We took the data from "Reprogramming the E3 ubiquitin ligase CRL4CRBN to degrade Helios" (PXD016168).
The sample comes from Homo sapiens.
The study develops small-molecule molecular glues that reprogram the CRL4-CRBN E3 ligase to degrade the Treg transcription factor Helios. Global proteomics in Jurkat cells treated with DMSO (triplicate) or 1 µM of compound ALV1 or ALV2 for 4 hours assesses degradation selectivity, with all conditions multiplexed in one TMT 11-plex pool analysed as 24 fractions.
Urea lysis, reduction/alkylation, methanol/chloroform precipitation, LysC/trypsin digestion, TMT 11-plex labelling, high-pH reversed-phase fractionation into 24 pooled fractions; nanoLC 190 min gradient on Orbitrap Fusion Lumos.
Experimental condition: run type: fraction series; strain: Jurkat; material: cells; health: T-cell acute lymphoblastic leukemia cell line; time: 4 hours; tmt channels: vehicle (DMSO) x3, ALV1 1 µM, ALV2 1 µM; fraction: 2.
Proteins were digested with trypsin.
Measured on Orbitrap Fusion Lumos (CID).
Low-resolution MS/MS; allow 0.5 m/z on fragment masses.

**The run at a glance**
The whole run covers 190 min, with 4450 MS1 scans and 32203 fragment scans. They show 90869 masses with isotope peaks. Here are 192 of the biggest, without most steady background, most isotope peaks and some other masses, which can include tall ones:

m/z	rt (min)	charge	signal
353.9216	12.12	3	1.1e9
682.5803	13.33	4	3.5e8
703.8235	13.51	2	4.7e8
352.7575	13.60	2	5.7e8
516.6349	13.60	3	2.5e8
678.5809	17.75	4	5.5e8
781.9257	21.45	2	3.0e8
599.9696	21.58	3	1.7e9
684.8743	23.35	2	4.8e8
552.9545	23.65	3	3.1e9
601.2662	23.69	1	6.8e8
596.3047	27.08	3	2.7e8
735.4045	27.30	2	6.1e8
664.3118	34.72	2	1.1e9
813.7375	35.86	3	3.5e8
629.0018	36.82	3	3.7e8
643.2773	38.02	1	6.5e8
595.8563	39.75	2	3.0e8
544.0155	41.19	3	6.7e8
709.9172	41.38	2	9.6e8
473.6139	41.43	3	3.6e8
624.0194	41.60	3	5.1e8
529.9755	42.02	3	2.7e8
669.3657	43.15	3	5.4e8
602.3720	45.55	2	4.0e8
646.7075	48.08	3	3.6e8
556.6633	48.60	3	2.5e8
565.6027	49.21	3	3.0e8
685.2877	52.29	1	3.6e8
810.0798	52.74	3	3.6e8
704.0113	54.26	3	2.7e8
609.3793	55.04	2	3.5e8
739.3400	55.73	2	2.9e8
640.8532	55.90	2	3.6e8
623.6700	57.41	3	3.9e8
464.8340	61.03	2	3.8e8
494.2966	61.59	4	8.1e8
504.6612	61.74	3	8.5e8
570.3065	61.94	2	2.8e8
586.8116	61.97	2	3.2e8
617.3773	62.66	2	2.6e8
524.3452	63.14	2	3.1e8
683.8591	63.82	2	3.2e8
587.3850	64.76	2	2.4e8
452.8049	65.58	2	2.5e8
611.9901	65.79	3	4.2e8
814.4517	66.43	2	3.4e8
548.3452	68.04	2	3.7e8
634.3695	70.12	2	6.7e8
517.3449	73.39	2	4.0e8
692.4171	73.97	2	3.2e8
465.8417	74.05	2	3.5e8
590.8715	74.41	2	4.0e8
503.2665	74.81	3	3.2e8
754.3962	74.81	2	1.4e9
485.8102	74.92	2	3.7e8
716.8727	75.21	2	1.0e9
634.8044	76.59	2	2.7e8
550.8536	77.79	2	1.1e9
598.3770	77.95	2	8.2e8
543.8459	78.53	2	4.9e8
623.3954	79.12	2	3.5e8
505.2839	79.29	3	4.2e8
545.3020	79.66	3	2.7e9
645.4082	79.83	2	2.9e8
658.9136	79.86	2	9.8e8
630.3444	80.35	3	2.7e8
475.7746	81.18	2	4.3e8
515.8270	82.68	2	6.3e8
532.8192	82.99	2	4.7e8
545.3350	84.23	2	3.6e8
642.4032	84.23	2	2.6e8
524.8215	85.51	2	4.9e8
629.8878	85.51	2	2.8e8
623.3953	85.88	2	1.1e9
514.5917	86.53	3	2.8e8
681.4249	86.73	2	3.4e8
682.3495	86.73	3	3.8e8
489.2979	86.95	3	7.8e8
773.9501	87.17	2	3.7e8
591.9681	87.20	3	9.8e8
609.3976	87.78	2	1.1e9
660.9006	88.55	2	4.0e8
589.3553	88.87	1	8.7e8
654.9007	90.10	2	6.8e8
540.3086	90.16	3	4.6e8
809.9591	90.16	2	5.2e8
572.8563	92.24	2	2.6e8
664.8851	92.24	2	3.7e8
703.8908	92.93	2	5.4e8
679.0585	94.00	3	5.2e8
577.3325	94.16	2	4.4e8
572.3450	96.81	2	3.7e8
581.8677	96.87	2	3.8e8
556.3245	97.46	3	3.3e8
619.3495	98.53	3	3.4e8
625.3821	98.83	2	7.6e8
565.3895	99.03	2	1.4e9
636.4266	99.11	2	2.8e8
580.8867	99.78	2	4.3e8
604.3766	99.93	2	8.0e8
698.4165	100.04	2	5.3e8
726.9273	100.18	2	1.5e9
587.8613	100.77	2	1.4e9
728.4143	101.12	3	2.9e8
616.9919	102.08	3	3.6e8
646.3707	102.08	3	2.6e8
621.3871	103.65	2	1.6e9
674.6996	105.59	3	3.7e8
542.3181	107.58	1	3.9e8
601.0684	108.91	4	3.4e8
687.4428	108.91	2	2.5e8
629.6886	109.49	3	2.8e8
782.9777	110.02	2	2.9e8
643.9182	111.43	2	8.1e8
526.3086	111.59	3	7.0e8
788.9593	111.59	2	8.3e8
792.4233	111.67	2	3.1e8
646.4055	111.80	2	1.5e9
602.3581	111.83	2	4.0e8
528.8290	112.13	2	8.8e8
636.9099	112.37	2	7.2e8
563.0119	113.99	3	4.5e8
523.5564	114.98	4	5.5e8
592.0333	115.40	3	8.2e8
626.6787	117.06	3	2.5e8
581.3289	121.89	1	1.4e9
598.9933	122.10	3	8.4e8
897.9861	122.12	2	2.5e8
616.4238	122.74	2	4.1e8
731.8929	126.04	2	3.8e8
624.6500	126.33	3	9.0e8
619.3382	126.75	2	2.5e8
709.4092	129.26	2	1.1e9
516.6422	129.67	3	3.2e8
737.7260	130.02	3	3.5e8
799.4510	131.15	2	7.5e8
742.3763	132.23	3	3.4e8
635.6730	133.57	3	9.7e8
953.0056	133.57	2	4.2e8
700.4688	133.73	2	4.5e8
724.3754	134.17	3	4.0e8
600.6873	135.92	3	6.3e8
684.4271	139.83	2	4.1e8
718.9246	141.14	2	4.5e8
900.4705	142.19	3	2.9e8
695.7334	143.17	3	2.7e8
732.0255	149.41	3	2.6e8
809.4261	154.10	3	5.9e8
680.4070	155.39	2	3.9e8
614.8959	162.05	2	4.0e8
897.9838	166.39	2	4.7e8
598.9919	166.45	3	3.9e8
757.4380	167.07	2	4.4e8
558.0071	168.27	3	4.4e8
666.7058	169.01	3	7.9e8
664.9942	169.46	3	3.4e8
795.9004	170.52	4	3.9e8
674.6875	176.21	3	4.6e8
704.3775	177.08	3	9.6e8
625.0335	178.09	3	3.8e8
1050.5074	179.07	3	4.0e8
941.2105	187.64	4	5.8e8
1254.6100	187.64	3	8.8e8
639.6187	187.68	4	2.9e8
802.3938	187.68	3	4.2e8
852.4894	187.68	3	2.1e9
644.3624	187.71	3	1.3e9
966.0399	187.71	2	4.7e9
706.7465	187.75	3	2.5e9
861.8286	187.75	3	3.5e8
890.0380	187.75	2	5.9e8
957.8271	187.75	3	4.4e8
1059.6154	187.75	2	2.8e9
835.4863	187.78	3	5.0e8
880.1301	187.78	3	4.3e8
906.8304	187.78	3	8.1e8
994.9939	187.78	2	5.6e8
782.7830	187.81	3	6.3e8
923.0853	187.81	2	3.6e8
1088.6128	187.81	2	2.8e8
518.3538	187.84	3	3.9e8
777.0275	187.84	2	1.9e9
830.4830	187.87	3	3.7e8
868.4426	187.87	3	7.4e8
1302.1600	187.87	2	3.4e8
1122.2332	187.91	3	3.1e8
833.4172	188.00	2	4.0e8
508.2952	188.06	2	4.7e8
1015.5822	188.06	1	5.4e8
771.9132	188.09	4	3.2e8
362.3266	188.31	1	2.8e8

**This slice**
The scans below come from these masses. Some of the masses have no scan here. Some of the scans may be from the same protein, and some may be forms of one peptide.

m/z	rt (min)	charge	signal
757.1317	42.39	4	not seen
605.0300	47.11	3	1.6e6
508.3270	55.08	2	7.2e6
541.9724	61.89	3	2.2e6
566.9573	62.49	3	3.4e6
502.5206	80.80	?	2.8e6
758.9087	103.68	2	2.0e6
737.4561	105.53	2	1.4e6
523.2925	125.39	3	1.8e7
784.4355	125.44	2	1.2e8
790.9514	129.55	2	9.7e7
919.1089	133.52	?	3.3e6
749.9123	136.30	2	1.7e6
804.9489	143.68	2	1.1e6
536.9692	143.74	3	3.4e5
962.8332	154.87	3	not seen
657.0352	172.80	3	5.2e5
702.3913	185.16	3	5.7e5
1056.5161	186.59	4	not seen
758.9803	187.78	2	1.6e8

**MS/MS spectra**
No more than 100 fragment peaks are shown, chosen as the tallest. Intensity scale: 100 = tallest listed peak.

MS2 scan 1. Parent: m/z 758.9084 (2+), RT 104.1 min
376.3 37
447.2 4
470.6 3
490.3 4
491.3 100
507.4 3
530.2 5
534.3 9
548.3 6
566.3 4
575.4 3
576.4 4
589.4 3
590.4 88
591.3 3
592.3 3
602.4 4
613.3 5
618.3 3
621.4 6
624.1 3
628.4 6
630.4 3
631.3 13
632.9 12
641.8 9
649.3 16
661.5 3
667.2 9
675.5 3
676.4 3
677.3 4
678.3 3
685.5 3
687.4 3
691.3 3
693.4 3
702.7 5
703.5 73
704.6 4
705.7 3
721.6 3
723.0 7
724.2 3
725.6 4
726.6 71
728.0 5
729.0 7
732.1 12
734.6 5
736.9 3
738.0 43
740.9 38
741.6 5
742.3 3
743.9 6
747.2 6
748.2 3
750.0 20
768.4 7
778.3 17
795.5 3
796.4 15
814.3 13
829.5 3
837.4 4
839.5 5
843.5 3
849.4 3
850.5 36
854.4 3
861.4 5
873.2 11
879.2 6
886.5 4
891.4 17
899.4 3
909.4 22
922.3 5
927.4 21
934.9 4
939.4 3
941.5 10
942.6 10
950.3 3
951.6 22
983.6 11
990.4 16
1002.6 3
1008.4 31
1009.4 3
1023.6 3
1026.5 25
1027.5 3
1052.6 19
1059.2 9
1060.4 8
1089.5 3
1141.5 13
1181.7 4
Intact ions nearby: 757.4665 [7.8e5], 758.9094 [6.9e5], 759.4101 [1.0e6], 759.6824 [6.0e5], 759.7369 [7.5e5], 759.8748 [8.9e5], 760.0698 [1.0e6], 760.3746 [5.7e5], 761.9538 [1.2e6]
Sequences that fit:
* FSTETTFLVDK(+229.16) | 99%
What each peak is: 376.3 (y1), 447.2 (b4-18), 491.3 (y2), 548.3 (b5-18), 566.3 (b5), 590.4 (y3), 632.9 (y9-18^2), 641.8 (y9^2), 649.3 (b6-18), 667.2 (b6), 703.5 (y4), 704.6 (y4 isotope), 750.0 (precursor-18^2), 796.4 (b7-18), 814.3 (b7), 850.5 (y5), 909.4 (b8-18), 927.4 (b8), 951.6 (y6), 1008.4 (b9-18), 1009.4 (b9-18 isotope), 1026.5 (b9), 1027.5 (b9 isotope), 1052.6 (y7), 1141.5 (b10), 1181.7 (y8)

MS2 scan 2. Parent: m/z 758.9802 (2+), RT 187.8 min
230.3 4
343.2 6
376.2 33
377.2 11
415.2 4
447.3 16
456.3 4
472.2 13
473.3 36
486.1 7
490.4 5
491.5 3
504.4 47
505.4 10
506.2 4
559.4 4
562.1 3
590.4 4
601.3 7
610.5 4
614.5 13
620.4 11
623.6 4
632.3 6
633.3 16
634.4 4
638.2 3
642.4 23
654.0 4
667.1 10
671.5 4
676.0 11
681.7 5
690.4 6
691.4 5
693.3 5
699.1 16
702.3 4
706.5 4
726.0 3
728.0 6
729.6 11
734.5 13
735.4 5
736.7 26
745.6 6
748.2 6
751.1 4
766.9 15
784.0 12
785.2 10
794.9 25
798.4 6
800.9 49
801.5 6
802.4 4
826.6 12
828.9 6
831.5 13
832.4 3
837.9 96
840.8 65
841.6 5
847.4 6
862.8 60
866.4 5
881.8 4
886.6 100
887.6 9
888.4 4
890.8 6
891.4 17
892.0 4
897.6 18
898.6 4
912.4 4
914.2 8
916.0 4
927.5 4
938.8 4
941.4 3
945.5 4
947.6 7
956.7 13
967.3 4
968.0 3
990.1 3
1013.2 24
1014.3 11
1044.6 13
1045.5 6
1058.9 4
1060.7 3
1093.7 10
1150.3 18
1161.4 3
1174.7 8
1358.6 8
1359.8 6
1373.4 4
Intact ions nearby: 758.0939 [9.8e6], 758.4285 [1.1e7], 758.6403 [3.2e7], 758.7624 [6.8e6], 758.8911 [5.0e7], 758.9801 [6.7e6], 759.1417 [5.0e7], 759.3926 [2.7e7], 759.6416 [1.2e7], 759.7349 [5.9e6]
Sequences that fit:
* (+229.16)-IEGLLAAFPK(+229.16) | 80%
What each peak is: 343.2 (b1), 376.2 (y1), 377.2 (y1 isotope), 456.3 (y2-17), 472.2 (b2), 473.3 (y2), 620.4 (y3), 642.4 (b4), 691.4 (y4), 826.6 (b6), 897.6 (b7), 898.6 (b7 isotope), 1044.6 (b8), 1045.5 (b8 isotope), 1174.7 (y9)

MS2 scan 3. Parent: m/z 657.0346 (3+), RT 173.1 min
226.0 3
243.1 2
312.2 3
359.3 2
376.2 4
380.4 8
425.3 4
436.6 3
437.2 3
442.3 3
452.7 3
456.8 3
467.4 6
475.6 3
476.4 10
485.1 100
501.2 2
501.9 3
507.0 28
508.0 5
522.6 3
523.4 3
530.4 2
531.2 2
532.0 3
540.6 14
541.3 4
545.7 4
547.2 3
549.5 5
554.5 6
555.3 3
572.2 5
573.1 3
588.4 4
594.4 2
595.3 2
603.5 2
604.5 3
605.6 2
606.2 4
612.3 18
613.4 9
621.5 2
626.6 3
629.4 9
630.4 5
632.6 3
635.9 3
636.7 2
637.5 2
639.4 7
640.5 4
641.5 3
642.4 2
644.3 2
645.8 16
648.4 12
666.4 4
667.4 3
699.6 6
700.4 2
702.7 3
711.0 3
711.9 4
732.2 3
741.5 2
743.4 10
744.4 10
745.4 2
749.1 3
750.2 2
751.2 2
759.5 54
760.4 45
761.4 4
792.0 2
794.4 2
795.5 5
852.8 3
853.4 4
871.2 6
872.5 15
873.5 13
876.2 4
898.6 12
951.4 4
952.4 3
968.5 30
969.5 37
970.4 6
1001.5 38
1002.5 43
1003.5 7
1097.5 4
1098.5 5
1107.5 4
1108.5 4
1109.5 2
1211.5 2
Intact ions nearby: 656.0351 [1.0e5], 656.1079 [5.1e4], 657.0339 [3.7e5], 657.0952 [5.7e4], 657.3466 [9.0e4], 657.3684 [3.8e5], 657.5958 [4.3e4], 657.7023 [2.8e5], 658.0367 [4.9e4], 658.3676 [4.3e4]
Sequences that fit:
* (+229.16)-PLTAFLEPQNGFLHR | 99%
What each peak is: 312.2 (y2), 425.3 (y3), 476.4 (y8-17^2), 485.1 (y8^2), 572.2 (y4), 573.1 (y4 isotope), 612.3 (b4), 613.4 (b4 isotope), 629.4 (y5), 630.4 (y5 isotope), 743.4 (y6), 759.5 (b5), 872.5 (b6), 968.5 (y8), 1001.5 (b7), 1097.5 (y9), 1098.5 (b8)

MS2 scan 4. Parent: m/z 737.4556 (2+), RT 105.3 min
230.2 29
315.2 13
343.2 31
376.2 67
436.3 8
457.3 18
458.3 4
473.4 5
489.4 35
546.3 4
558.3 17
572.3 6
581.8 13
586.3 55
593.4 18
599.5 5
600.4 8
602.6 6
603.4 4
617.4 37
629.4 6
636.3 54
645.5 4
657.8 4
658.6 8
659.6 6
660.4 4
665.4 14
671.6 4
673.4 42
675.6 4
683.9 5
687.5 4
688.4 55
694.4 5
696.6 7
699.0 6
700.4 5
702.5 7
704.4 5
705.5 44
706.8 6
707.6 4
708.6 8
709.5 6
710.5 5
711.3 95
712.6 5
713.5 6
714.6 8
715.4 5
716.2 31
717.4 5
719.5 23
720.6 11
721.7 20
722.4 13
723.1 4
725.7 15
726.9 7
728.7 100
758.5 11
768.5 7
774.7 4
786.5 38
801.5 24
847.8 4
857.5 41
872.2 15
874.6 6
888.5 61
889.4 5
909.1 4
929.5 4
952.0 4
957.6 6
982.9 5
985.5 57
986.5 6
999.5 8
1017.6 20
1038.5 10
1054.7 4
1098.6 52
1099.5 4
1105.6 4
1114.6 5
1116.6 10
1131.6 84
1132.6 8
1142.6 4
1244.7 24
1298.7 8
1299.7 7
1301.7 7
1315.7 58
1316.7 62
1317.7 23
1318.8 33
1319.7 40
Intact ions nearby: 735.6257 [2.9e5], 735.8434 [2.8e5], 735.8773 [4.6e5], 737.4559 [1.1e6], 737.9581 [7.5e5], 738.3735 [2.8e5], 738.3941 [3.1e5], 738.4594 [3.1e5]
Sequences that fit:
* (+229.16)-INESLAQLK(+229.16) | 99%
What each peak is: 315.2 (a1), 343.2 (b1), 376.2 (y1), 457.3 (b2), 458.3 (b2 isotope), 489.4 (y2), 558.3 (a3), 586.3 (b3), 599.5 (y3-18), 600.4 (y3-17), 617.4 (y3), 673.4 (b4), 688.4 (y4), 728.7 (precursor-18^2), 758.5 (a5), 768.5 (b5-18), 786.5 (b5), 801.5 (y5), 857.5 (b6), 888.5 (y6), 889.4 (y6 isotope), 957.6 (a7), 985.5 (b7), 986.5 (b7 isotope), 999.5 (y7-18), 1017.6 (y7), 1098.6 (b8), 1099.5 (b8 isotope), 1114.6 (y8-17), 1131.6 (y8), 1132.6 (y8 isotope)

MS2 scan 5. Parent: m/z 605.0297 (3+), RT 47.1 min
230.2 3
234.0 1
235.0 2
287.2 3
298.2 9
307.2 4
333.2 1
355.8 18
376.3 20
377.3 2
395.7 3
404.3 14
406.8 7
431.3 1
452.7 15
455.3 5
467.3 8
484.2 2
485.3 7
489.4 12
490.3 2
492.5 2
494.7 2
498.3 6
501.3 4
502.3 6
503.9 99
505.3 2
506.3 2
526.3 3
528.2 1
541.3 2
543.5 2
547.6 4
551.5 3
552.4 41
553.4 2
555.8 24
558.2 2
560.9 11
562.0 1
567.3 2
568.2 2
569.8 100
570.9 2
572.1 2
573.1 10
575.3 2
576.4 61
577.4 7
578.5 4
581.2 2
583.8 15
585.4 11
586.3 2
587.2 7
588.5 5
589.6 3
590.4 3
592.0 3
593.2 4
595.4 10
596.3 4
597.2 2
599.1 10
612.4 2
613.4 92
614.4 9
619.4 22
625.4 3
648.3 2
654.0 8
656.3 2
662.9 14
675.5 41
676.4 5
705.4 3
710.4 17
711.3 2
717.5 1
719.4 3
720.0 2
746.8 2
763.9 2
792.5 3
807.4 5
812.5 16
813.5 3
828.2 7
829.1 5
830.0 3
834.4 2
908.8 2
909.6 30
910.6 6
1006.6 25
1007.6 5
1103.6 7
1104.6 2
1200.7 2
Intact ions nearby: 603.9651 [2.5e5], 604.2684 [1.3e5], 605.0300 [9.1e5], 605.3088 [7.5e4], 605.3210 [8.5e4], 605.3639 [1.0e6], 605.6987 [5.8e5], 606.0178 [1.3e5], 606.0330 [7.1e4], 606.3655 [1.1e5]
Sequences that fit:
* (+229.16)-GPTQPPPPHVSIK(+229.16) | 99%
What each peak is: 287.2 (b1), 355.8 (b5^2), 376.3 (y1), 377.3 (y1 isotope), 404.3 (b6^2), 406.8 (y5^2), 452.7 (b7^2), 455.3 (y6^2), 467.3 (b3-18), 485.3 (b3), 489.4 (y2), 490.3 (y2 isotope), 501.3 (b8^2), 503.9 (y7^2), 552.4 (y8^2), 560.9 (b9-18^2), 569.8 (b9^2), 576.4 (y3), 577.4 (y3 isotope), 585.4 (a4), 595.4 (b4-18), 599.1 (precursor-18^3), 613.4 (b4), 614.4 (b4 isotope), 619.4 (b10^2), 662.9 (b11^2), 675.5 (y4), 676.4 (y4 isotope), 710.4 (b5), 711.3 (b5 isotope), 719.4 (b12^2), 763.9 (y12^2), 807.4 (b6), 812.5 (y5), 813.5 (y5 isotope), 909.6 (y6), 910.6 (y6 isotope), 1006.6 (y7), 1007.6 (y7 isotope), 1103.6 (y8), 1104.6 (y8 isotope)

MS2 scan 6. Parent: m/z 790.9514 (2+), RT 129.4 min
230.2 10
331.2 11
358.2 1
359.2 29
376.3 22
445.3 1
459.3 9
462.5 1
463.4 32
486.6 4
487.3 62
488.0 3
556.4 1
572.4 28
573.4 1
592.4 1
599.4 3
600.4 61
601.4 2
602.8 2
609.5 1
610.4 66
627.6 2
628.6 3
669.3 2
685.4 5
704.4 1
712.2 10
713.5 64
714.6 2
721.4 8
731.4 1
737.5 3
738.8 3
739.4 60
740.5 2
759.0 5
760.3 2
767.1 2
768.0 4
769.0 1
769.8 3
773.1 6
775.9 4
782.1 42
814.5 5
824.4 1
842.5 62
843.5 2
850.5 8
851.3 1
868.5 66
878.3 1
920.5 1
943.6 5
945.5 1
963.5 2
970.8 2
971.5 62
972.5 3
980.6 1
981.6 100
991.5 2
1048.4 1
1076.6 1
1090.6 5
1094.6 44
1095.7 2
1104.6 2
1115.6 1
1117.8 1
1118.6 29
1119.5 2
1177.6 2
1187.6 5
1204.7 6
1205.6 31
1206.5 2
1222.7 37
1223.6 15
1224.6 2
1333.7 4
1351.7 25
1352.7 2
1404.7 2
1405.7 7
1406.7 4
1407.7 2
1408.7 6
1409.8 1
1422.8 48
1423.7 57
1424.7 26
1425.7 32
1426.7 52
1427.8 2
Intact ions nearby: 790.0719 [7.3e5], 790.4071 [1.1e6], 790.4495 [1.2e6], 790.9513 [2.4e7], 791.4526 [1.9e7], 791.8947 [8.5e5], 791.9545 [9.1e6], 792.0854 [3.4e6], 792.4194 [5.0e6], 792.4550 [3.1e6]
Sequences that fit:
* (+229.16)-EQILEEFSK(+229.16) | 99%
What each peak is: 331.2 (a1), 359.2 (b1), 376.3 (y1), 459.3 (a2), 463.4 (y2), 487.3 (b2), 572.4 (a3), 600.4 (b3), 601.4 (b3 isotope), 602.8 (y8-18^2), 610.4 (y3), 685.4 (a4), 713.5 (b4), 714.6 (b4 isotope), 721.4 (y4-18), 739.4 (y4), 740.5 (y4 isotope), 782.1 (precursor-18^2), 814.5 (a5), 842.5 (b5), 843.5 (b5 isotope), 850.5 (y5-18), 851.3 (y5-18 isotope), 868.5 (y5), 943.6 (a6), 971.5 (b6), 972.5 (b6 isotope), 981.6 (y6), 1090.6 (a7), 1094.6 (y7), 1095.7 (y7 isotope), 1118.6 (b7), 1119.5 (b7 isotope), 1177.6 (a8), 1187.6 (b8-18), 1204.7 (y8-18), 1205.6 (b8), 1206.5 (b8 isotope), 1222.7 (y8), 1223.6 (y8 isotope)

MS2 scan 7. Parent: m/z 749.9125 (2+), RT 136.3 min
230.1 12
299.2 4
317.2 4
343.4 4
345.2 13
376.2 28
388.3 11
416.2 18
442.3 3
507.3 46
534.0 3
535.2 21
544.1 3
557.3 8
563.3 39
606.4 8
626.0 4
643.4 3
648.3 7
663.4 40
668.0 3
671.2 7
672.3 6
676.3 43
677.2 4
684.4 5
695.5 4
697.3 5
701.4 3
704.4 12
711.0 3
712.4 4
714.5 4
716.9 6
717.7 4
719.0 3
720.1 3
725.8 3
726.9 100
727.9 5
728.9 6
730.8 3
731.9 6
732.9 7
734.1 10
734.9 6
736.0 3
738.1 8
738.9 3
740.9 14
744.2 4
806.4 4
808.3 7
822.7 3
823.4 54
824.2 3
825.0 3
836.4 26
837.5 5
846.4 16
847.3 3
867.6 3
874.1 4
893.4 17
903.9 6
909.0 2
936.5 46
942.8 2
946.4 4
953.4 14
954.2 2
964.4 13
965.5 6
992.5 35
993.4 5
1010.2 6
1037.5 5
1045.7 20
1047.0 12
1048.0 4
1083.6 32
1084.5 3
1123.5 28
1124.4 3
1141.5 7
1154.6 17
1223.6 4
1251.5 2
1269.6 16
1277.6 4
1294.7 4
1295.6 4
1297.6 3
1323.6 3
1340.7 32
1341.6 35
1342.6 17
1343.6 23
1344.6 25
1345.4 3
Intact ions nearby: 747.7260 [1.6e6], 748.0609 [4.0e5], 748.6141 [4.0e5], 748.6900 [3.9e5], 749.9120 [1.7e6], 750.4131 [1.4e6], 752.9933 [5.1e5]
Sequences that fit:
* (+229.16)-S(+27.99)AFLC(+57.02)GVMK(+229.16) | 90%
What each peak is: 317.2 (a1), 345.2 (b1), 376.2 (y1), 388.3 (a2), 416.2 (b2), 507.3 (y2), 535.2 (a3), 563.3 (b3), 606.4 (y3), 663.4 (y4), 676.3 (b4), 677.2 (b4 isotope), 740.9 (precursor-18^2), 806.4 (y5-17), 823.4 (y5), 824.2 (y5 isotope), 836.4 (b5), 837.5 (b5 isotope), 893.4 (b6), 936.5 (y6), 964.4 (a7), 992.5 (b7), 993.4 (b7 isotope), 1083.6 (y7), 1084.5 (y7 isotope), 1123.5 (b8), 1124.4 (b8 isotope), 1154.6 (y8)

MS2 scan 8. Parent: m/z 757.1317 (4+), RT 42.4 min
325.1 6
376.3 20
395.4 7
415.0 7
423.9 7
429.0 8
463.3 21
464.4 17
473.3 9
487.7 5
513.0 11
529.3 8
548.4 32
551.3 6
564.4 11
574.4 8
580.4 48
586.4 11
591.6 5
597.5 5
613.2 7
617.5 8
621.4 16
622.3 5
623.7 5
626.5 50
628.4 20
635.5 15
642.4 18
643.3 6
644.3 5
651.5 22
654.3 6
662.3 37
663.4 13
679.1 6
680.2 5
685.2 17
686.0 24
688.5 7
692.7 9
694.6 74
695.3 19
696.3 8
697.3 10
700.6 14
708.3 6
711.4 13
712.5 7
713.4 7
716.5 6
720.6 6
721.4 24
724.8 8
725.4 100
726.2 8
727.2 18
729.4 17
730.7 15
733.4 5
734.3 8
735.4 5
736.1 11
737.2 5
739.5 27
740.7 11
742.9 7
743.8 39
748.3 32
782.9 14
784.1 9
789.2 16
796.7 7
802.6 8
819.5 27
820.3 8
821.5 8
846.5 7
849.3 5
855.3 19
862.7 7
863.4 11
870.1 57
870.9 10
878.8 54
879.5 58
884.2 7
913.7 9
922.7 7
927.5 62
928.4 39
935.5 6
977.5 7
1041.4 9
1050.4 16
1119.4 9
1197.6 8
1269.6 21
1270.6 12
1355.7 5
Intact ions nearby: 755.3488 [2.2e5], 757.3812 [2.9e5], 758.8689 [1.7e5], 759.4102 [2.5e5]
Sequences that fit:
* (+229.16)-ESSEPPAPASSPEAASPTEQGPAGTSK(+229.16) | 99%
What each peak is: 376.3 (y1), 395.4 (y6^2), 423.9 (y7^2), 463.3 (y2), 548.4 (b9^2), 564.4 (y3), 621.4 (y4), 622.3 (y4 isotope), 651.5 (y11^2), 662.3 (b4), 663.4 (b4 isotope), 730.7 (y13^2), 739.5 (b13-18^2), 748.3 (b13^2), 819.5 (b15^2), 846.5 (y7), 863.4 (b16^2), 878.8 (y16^2), 922.7 (y17^2), 927.5 (b7), 928.4 (b7 isotope), 1269.6 (b11), 1270.6 (b11 isotope)

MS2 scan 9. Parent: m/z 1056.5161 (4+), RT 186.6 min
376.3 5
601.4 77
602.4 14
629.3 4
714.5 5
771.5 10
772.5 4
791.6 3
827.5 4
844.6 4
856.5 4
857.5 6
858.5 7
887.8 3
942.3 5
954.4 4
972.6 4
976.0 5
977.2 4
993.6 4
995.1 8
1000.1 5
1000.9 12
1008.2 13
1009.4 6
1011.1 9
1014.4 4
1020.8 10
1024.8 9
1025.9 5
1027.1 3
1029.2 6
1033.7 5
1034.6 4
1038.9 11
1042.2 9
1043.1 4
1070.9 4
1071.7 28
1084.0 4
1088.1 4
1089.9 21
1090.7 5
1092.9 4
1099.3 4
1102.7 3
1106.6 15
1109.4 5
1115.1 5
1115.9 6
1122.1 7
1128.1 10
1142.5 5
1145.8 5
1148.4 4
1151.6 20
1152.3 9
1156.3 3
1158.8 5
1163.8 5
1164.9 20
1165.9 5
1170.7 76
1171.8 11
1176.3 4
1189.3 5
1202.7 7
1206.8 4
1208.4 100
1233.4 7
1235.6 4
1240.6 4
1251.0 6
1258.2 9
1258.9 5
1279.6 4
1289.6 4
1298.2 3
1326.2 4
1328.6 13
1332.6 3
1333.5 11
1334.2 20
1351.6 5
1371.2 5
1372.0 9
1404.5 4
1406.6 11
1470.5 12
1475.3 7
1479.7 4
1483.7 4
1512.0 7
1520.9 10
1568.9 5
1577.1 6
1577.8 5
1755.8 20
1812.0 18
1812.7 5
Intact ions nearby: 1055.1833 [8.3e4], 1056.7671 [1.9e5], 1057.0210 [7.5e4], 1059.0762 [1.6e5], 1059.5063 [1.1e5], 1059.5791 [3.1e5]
Sequences that fit:
* (+42.01)-ATEHVNGNGTEEPMDTTSAVIHSENFQTLLDAGLPQK(+229.16) | 90%
What each peak is: 601.4 (y3), 602.4 (y3 isotope), 714.5 (y4), 771.5 (y5), 772.5 (y5 isotope), 1024.8 (y26^3), 1089.9 (b21-18^2 or b30^3), 1128.1 (b31^3), 1151.6 (b32^3), 1152.3 (b11), 1170.7 (b33^3), 1208.4 (b34^3), 1332.6 (b25^2), 1470.5 (b27^2), 1520.9 (b28^2), 1812.0 (b34^2)

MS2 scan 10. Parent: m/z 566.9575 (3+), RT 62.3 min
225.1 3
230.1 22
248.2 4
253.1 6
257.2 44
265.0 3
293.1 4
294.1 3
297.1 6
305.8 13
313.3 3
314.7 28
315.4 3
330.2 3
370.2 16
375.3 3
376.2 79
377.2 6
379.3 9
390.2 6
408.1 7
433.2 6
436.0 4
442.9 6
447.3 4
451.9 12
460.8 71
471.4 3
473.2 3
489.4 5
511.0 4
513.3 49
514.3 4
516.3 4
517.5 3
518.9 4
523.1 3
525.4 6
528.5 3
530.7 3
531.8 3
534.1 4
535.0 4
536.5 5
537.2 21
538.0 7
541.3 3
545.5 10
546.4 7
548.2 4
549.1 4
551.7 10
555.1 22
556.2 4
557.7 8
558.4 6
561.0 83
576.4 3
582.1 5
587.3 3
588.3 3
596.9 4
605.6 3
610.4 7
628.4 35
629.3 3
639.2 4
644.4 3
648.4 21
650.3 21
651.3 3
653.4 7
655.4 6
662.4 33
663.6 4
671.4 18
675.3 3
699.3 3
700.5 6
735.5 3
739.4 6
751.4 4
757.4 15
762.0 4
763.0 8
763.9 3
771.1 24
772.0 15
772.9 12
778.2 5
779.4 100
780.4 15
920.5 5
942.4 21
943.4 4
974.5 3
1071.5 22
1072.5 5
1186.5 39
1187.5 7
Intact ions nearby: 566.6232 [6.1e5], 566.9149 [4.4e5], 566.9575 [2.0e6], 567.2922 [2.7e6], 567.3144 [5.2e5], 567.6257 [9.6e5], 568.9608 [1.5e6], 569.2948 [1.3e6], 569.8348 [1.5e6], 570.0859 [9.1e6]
Sequences that fit:
* (+229.16)-C(+57.02)FLEYEDHK(+229.16) | 99%
What each peak is: 257.2 (y2^2), 314.7 (y3^2), 370.2 (y4-18^2), 376.2 (y1), 377.2 (y1 isotope), 379.3 (y4^2), 451.9 (y5-18^2), 460.8 (y5^2), 513.3 (y2), 514.3 (y2 isotope), 525.4 (y6^2), 537.2 (b2), 561.0 (precursor-18^3), 628.4 (y3), 629.3 (y3 isotope), 650.3 (b3), 651.3 (b3 isotope), 655.4 (y8^2), 662.4 (b8^2), 757.4 (y4), 779.4 (b4), 780.4 (b4 isotope), 920.5 (y5), 942.4 (b5), 943.4 (b5 isotope), 1071.5 (b6), 1072.5 (b6 isotope), 1186.5 (b7), 1187.5 (b7 isotope)

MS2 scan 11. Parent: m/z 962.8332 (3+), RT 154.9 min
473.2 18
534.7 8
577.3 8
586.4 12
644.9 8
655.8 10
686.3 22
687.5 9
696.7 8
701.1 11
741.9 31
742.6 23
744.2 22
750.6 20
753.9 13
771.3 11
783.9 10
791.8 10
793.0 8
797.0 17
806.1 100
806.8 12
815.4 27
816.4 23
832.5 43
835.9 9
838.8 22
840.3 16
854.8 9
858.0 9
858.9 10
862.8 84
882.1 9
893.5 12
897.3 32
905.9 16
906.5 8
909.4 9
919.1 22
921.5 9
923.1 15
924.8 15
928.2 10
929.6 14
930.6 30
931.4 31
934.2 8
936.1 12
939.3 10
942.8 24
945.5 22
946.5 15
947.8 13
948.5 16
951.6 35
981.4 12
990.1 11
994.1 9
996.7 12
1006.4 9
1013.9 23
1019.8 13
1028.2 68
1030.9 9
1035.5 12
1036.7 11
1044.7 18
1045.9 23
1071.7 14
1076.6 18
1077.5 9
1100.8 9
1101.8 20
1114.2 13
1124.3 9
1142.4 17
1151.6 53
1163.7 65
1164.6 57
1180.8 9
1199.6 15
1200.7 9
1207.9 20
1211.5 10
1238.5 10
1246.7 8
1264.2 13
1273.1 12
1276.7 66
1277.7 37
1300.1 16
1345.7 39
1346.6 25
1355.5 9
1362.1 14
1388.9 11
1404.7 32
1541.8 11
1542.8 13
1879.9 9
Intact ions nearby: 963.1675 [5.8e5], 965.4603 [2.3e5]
Sequences that fit:
* (+229.16)-LTEIENNSSQHQISEDFVILANR | 99%
What each peak is: 473.2 (y4), 586.4 (y5), 686.3 (b4), 687.5 (b4 isotope), 741.9 (b11^2), 797.0 (b12-18^2), 806.1 (b12^2), 832.5 (y7), 835.9 (y14^2), 862.8 (b13^2), 905.9 (b14^2), 929.6 (b6 or y8-18), 1028.2 (b16^2), 1076.6 (y9), 1077.5 (y9 isotope), 1101.8 (b17^2), 1151.6 (b18^2), 1163.7 (y10), 1164.6 (y10 isotope), 1199.6 (b9-18), 1200.7 (b9-18 isotope), 1207.9 (b19^2), 1273.1 (y22^2), 1276.7 (y11), 1277.7 (y11 isotope), 1300.1 (b21^2), 1345.7 (b10), 1346.6 (b10 isotope), 1404.7 (y12), 1541.8 (y13), 1542.8 (y13 isotope)

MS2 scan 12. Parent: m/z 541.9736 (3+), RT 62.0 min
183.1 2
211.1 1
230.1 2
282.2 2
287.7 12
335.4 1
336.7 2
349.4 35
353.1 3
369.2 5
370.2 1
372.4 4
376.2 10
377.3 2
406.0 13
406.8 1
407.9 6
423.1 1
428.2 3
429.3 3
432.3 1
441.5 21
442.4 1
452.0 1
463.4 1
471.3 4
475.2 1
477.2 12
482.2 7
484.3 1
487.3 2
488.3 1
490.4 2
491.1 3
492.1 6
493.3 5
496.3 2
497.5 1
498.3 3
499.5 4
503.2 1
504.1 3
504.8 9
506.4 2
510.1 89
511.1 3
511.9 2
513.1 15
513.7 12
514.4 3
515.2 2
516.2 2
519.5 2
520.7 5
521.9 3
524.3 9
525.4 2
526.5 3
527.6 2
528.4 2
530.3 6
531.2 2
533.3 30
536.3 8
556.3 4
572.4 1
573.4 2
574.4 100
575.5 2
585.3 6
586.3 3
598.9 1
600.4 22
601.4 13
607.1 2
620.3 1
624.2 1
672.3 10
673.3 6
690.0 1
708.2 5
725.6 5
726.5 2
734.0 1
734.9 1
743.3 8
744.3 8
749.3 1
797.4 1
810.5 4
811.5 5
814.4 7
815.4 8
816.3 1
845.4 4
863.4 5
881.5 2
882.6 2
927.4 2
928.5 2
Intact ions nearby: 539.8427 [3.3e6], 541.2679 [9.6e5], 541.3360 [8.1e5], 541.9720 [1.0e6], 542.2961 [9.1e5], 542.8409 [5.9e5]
Sequences that fit:
* (+229.16)-SLGLPIAASSEGHR | 90%
What each peak is: 349.4 (b5^2), 369.2 (y3), 370.2 (y3 isotope), 372.4 (y7^2), 406.0 (b6^2), 407.9 (y8^2), 441.5 (b7^2), 477.2 (b8^2), 487.3 (b3), 498.3 (y4), 513.1 (y10^2), 585.3 (y5), 600.4 (b4), 672.3 (y6), 743.3 (y7), 810.5 (b6), 814.4 (y8), 881.5 (b7), 927.4 (y9)

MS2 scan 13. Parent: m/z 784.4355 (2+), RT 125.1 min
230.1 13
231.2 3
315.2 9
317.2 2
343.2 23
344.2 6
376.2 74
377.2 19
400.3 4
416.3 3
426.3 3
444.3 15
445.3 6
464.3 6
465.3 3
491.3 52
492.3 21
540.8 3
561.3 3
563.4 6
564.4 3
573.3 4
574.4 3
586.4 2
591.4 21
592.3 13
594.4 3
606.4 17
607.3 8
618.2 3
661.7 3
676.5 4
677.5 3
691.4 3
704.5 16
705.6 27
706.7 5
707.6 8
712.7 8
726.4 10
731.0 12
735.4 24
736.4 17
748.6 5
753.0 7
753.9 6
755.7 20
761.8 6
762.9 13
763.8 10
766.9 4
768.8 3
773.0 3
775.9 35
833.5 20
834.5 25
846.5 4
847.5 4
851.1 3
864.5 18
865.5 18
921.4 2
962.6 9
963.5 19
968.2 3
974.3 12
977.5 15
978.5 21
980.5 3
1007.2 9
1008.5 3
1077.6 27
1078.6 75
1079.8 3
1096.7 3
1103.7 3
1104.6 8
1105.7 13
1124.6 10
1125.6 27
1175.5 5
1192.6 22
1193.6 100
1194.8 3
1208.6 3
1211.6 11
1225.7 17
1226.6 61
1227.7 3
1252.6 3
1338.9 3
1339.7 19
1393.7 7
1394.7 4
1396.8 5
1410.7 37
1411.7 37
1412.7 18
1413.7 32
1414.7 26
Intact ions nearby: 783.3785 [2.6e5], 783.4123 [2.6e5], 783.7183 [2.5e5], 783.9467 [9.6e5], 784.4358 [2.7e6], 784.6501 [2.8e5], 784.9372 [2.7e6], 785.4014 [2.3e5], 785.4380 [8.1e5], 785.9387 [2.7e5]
Sequences that fit:
* (+229.16)-LTFLEEDDK(+229.16) | 99%
What each peak is: 315.2 (a1), 343.2 (b1), 376.2 (y1), 377.2 (y1 isotope), 416.3 (a2), 426.3 (b2-18), 444.3 (b2), 491.3 (y2), 492.3 (y2 isotope), 563.4 (a3), 573.3 (b3-18), 591.4 (b3), 606.4 (y3), 607.3 (y3 isotope), 676.5 (a4), 704.5 (b4), 735.4 (y4), 775.9 (precursor-18^2), 833.5 (b5), 864.5 (y5), 962.6 (b6), 977.5 (y6), 1077.6 (b7), 1124.6 (y7), 1192.6 (b8), 1208.6 (y8-17), 1225.7 (y8)

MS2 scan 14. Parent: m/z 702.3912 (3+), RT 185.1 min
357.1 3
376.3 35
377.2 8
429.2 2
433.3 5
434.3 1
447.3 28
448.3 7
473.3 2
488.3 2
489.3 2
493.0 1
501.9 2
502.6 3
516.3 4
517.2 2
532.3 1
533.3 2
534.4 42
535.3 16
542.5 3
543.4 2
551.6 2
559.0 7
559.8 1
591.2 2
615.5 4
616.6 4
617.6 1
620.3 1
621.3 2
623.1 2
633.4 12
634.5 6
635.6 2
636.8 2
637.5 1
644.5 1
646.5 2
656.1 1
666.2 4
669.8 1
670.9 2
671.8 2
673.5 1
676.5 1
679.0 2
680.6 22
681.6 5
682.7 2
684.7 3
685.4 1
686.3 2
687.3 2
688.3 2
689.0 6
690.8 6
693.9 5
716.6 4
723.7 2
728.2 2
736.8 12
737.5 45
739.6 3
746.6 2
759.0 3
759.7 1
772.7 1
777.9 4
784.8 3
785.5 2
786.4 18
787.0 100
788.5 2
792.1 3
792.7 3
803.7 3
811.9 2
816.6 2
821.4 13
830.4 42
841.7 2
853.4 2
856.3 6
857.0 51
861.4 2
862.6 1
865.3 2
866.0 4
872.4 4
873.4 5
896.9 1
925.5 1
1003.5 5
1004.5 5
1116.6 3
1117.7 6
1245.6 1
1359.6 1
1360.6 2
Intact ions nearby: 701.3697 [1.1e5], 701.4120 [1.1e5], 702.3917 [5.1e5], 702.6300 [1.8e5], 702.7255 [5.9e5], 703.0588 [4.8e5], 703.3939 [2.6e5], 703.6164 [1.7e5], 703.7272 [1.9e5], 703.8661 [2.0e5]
Sequences that fit:
* (+229.16)-EVEDGLMLQDLVSAK(+229.16) | 99%
What each peak is: 376.3 (y1), 377.2 (y1 isotope), 447.3 (y2), 448.3 (y2 isotope), 516.3 (y3-18), 517.2 (y3-18 isotope), 534.4 (y3), 535.3 (y3 isotope), 559.0 (b8^2), 633.4 (y4), 634.5 (y4 isotope), 680.6 (b10^2), 736.8 (b11^2), 786.4 (b12^2), 821.4 (b13-18^2 or b13-17^2), 830.4 (b13^2), 872.4 (b6), 1003.5 (b7), 1116.6 (b8)

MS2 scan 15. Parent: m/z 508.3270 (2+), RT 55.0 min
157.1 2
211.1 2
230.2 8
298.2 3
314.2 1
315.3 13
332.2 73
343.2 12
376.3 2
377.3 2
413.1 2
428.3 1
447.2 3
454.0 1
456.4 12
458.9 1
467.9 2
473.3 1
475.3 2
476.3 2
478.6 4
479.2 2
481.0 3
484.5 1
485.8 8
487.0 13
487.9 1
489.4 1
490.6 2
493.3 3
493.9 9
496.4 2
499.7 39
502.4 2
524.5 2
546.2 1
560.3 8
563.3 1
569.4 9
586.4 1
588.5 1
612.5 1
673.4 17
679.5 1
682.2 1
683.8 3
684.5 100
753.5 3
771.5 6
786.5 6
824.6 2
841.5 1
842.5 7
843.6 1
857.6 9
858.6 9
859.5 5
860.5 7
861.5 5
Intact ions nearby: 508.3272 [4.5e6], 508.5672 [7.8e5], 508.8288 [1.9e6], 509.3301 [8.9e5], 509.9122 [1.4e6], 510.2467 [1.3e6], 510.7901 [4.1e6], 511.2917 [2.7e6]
Sequences that fit:
* (+229.16)-LLLTNGR | 40%
* (+229.16)-LIVGTAGR | 5%
The fragments do not clearly separate these candidates.
What each peak is, assuming the first: 315.3 (a1), 343.2 (b1), 447.2 (y4), 456.4 (b2), 499.7 (precursor-18^2), 560.3 (y5), 569.4 (b3), 673.4 (y6)

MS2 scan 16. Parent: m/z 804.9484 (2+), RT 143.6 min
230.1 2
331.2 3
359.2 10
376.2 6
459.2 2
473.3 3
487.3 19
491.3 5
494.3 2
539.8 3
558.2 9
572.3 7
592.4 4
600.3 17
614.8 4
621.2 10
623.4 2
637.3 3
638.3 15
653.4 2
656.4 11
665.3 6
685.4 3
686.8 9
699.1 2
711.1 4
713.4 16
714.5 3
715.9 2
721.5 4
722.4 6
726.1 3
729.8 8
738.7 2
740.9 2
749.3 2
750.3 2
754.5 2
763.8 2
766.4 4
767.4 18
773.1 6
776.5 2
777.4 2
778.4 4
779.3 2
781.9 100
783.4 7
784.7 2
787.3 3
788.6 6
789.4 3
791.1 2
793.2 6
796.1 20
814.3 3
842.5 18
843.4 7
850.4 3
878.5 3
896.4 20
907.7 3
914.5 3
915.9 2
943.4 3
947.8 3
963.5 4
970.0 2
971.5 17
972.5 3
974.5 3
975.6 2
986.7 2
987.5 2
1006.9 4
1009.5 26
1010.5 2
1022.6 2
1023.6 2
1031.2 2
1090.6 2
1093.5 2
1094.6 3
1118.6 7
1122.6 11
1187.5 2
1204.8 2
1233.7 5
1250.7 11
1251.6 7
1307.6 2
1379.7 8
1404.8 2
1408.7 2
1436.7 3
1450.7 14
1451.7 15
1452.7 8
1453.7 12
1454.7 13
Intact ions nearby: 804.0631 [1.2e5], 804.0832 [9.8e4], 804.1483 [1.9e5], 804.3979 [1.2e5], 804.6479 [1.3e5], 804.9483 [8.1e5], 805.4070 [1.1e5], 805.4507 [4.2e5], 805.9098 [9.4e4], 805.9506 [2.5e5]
Against scan 6, this peptide measures about 27.99 Da heavier. Shared peaks include scan 6's b1, b2, b3, b4, b5, b6, b7 and y1. Moved by the same mass: that scan's y2 to 491.3, y3 to 638.3, y4 to 767.4, y5 to 896.4, y6 to 1009.5.
Sequences that fit:
* (+229.16)-EQILEEFS(+27.99)K(+229.16) | 90%
What each peak is: 331.2 (a1), 359.2 (b1), 376.2 (y1), 459.2 (a2), 473.3 (y2-18), 487.3 (b2), 491.3 (y2), 572.3 (a3), 600.3 (b3), 638.3 (y3), 685.4 (a4), 713.4 (b4), 714.5 (b4 isotope), 749.3 (y4-18), 767.4 (y4), 796.1 (precursor-18^2), 842.5 (b5), 843.4 (b5 isotope), 878.5 (y5-18), 896.4 (y5), 971.5 (b6), 972.5 (b6 isotope), 1009.5 (y6), 1010.5 (y6 isotope), 1090.6 (a7), 1118.6 (b7), 1122.6 (y7), 1250.7 (y8), 1251.6 (y8 isotope)

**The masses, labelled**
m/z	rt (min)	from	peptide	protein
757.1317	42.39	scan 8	(+229.16)-ESSEPPAPASSPEAASPTEQGPAGTSK(+229.16)	RREB1
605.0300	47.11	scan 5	(+229.16)-GPTQPPPPHVSIK(+229.16)	RREB1
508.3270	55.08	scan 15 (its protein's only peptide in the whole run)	(+229.16)-LLLTNGR (only a guess)	KDM7A, if the peptide is right (rests on one peptide)
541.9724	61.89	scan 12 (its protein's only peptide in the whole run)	(+229.16)-SLGLPIAASSEGHR	BICRA (rests on one peptide)
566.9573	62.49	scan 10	(+229.16)-C(+57.02)FLEYEDHK(+229.16)	SYNCRIP (or a close relative)
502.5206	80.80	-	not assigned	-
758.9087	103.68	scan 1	FSTETTFLVDK(+229.16)	ARCN1
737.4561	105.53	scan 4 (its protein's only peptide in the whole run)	(+229.16)-INESLAQLK(+229.16)	HES4 (rests on one peptide)
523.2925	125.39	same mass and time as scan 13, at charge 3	(+229.16)-LTFLEEDDK(+229.16)	DPP3
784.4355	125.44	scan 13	(+229.16)-LTFLEEDDK(+229.16)	DPP3
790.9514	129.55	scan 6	(+229.16)-EQILEEFSK(+229.16)	SYNCRIP
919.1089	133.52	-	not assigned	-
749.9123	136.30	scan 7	(+229.16)-S(+27.99)AFLC(+57.02)GVMK(+229.16)	SYNCRIP (or a close relative)
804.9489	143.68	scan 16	(+229.16)-EQILEEFS(+27.99)K(+229.16)	SYNCRIP
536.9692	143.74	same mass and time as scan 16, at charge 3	(+229.16)-EQILEEFS(+27.99)K(+229.16)	SYNCRIP
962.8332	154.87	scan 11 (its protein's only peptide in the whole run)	(+229.16)-LTEIENNSSQHQISEDFVILANR	DCAF17 (rests on one peptide)
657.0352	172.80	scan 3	(+229.16)-PLTAFLEPQNGFLHR	RREB1
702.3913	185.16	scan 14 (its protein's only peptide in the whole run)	(+229.16)-EVEDGLMLQDLVSAK(+229.16)	MCM3AP (rests on one peptide)
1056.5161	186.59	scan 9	(+42.01)-ATEHVNGNGTEEPMDTTSAVIHSENFQTLLDAGLPQK(+229.16)	SYNCRIP
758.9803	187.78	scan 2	(+229.16)-IEGLLAAFPK(+229.16) (uncertain)	ARCN1, if the peptide is right

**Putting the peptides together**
- Scans 3, 5 and 8: 3 peptides of Ras-responsive element-binding protein 1 (RREB1, Q92766). These scans cover residues 858-885 and 1125-1151 of its 1687 residues.
- Scans 6, 7, 9, 10 and 16: 4 peptides of Heterogeneous nuclear ribonucleoprotein Q (SYNCRIP, O60506). These scans cover residues 2-38, 92-100, 257-265 and 289-297 of its 623 residues. 2 of the peptides could also come from a close relative.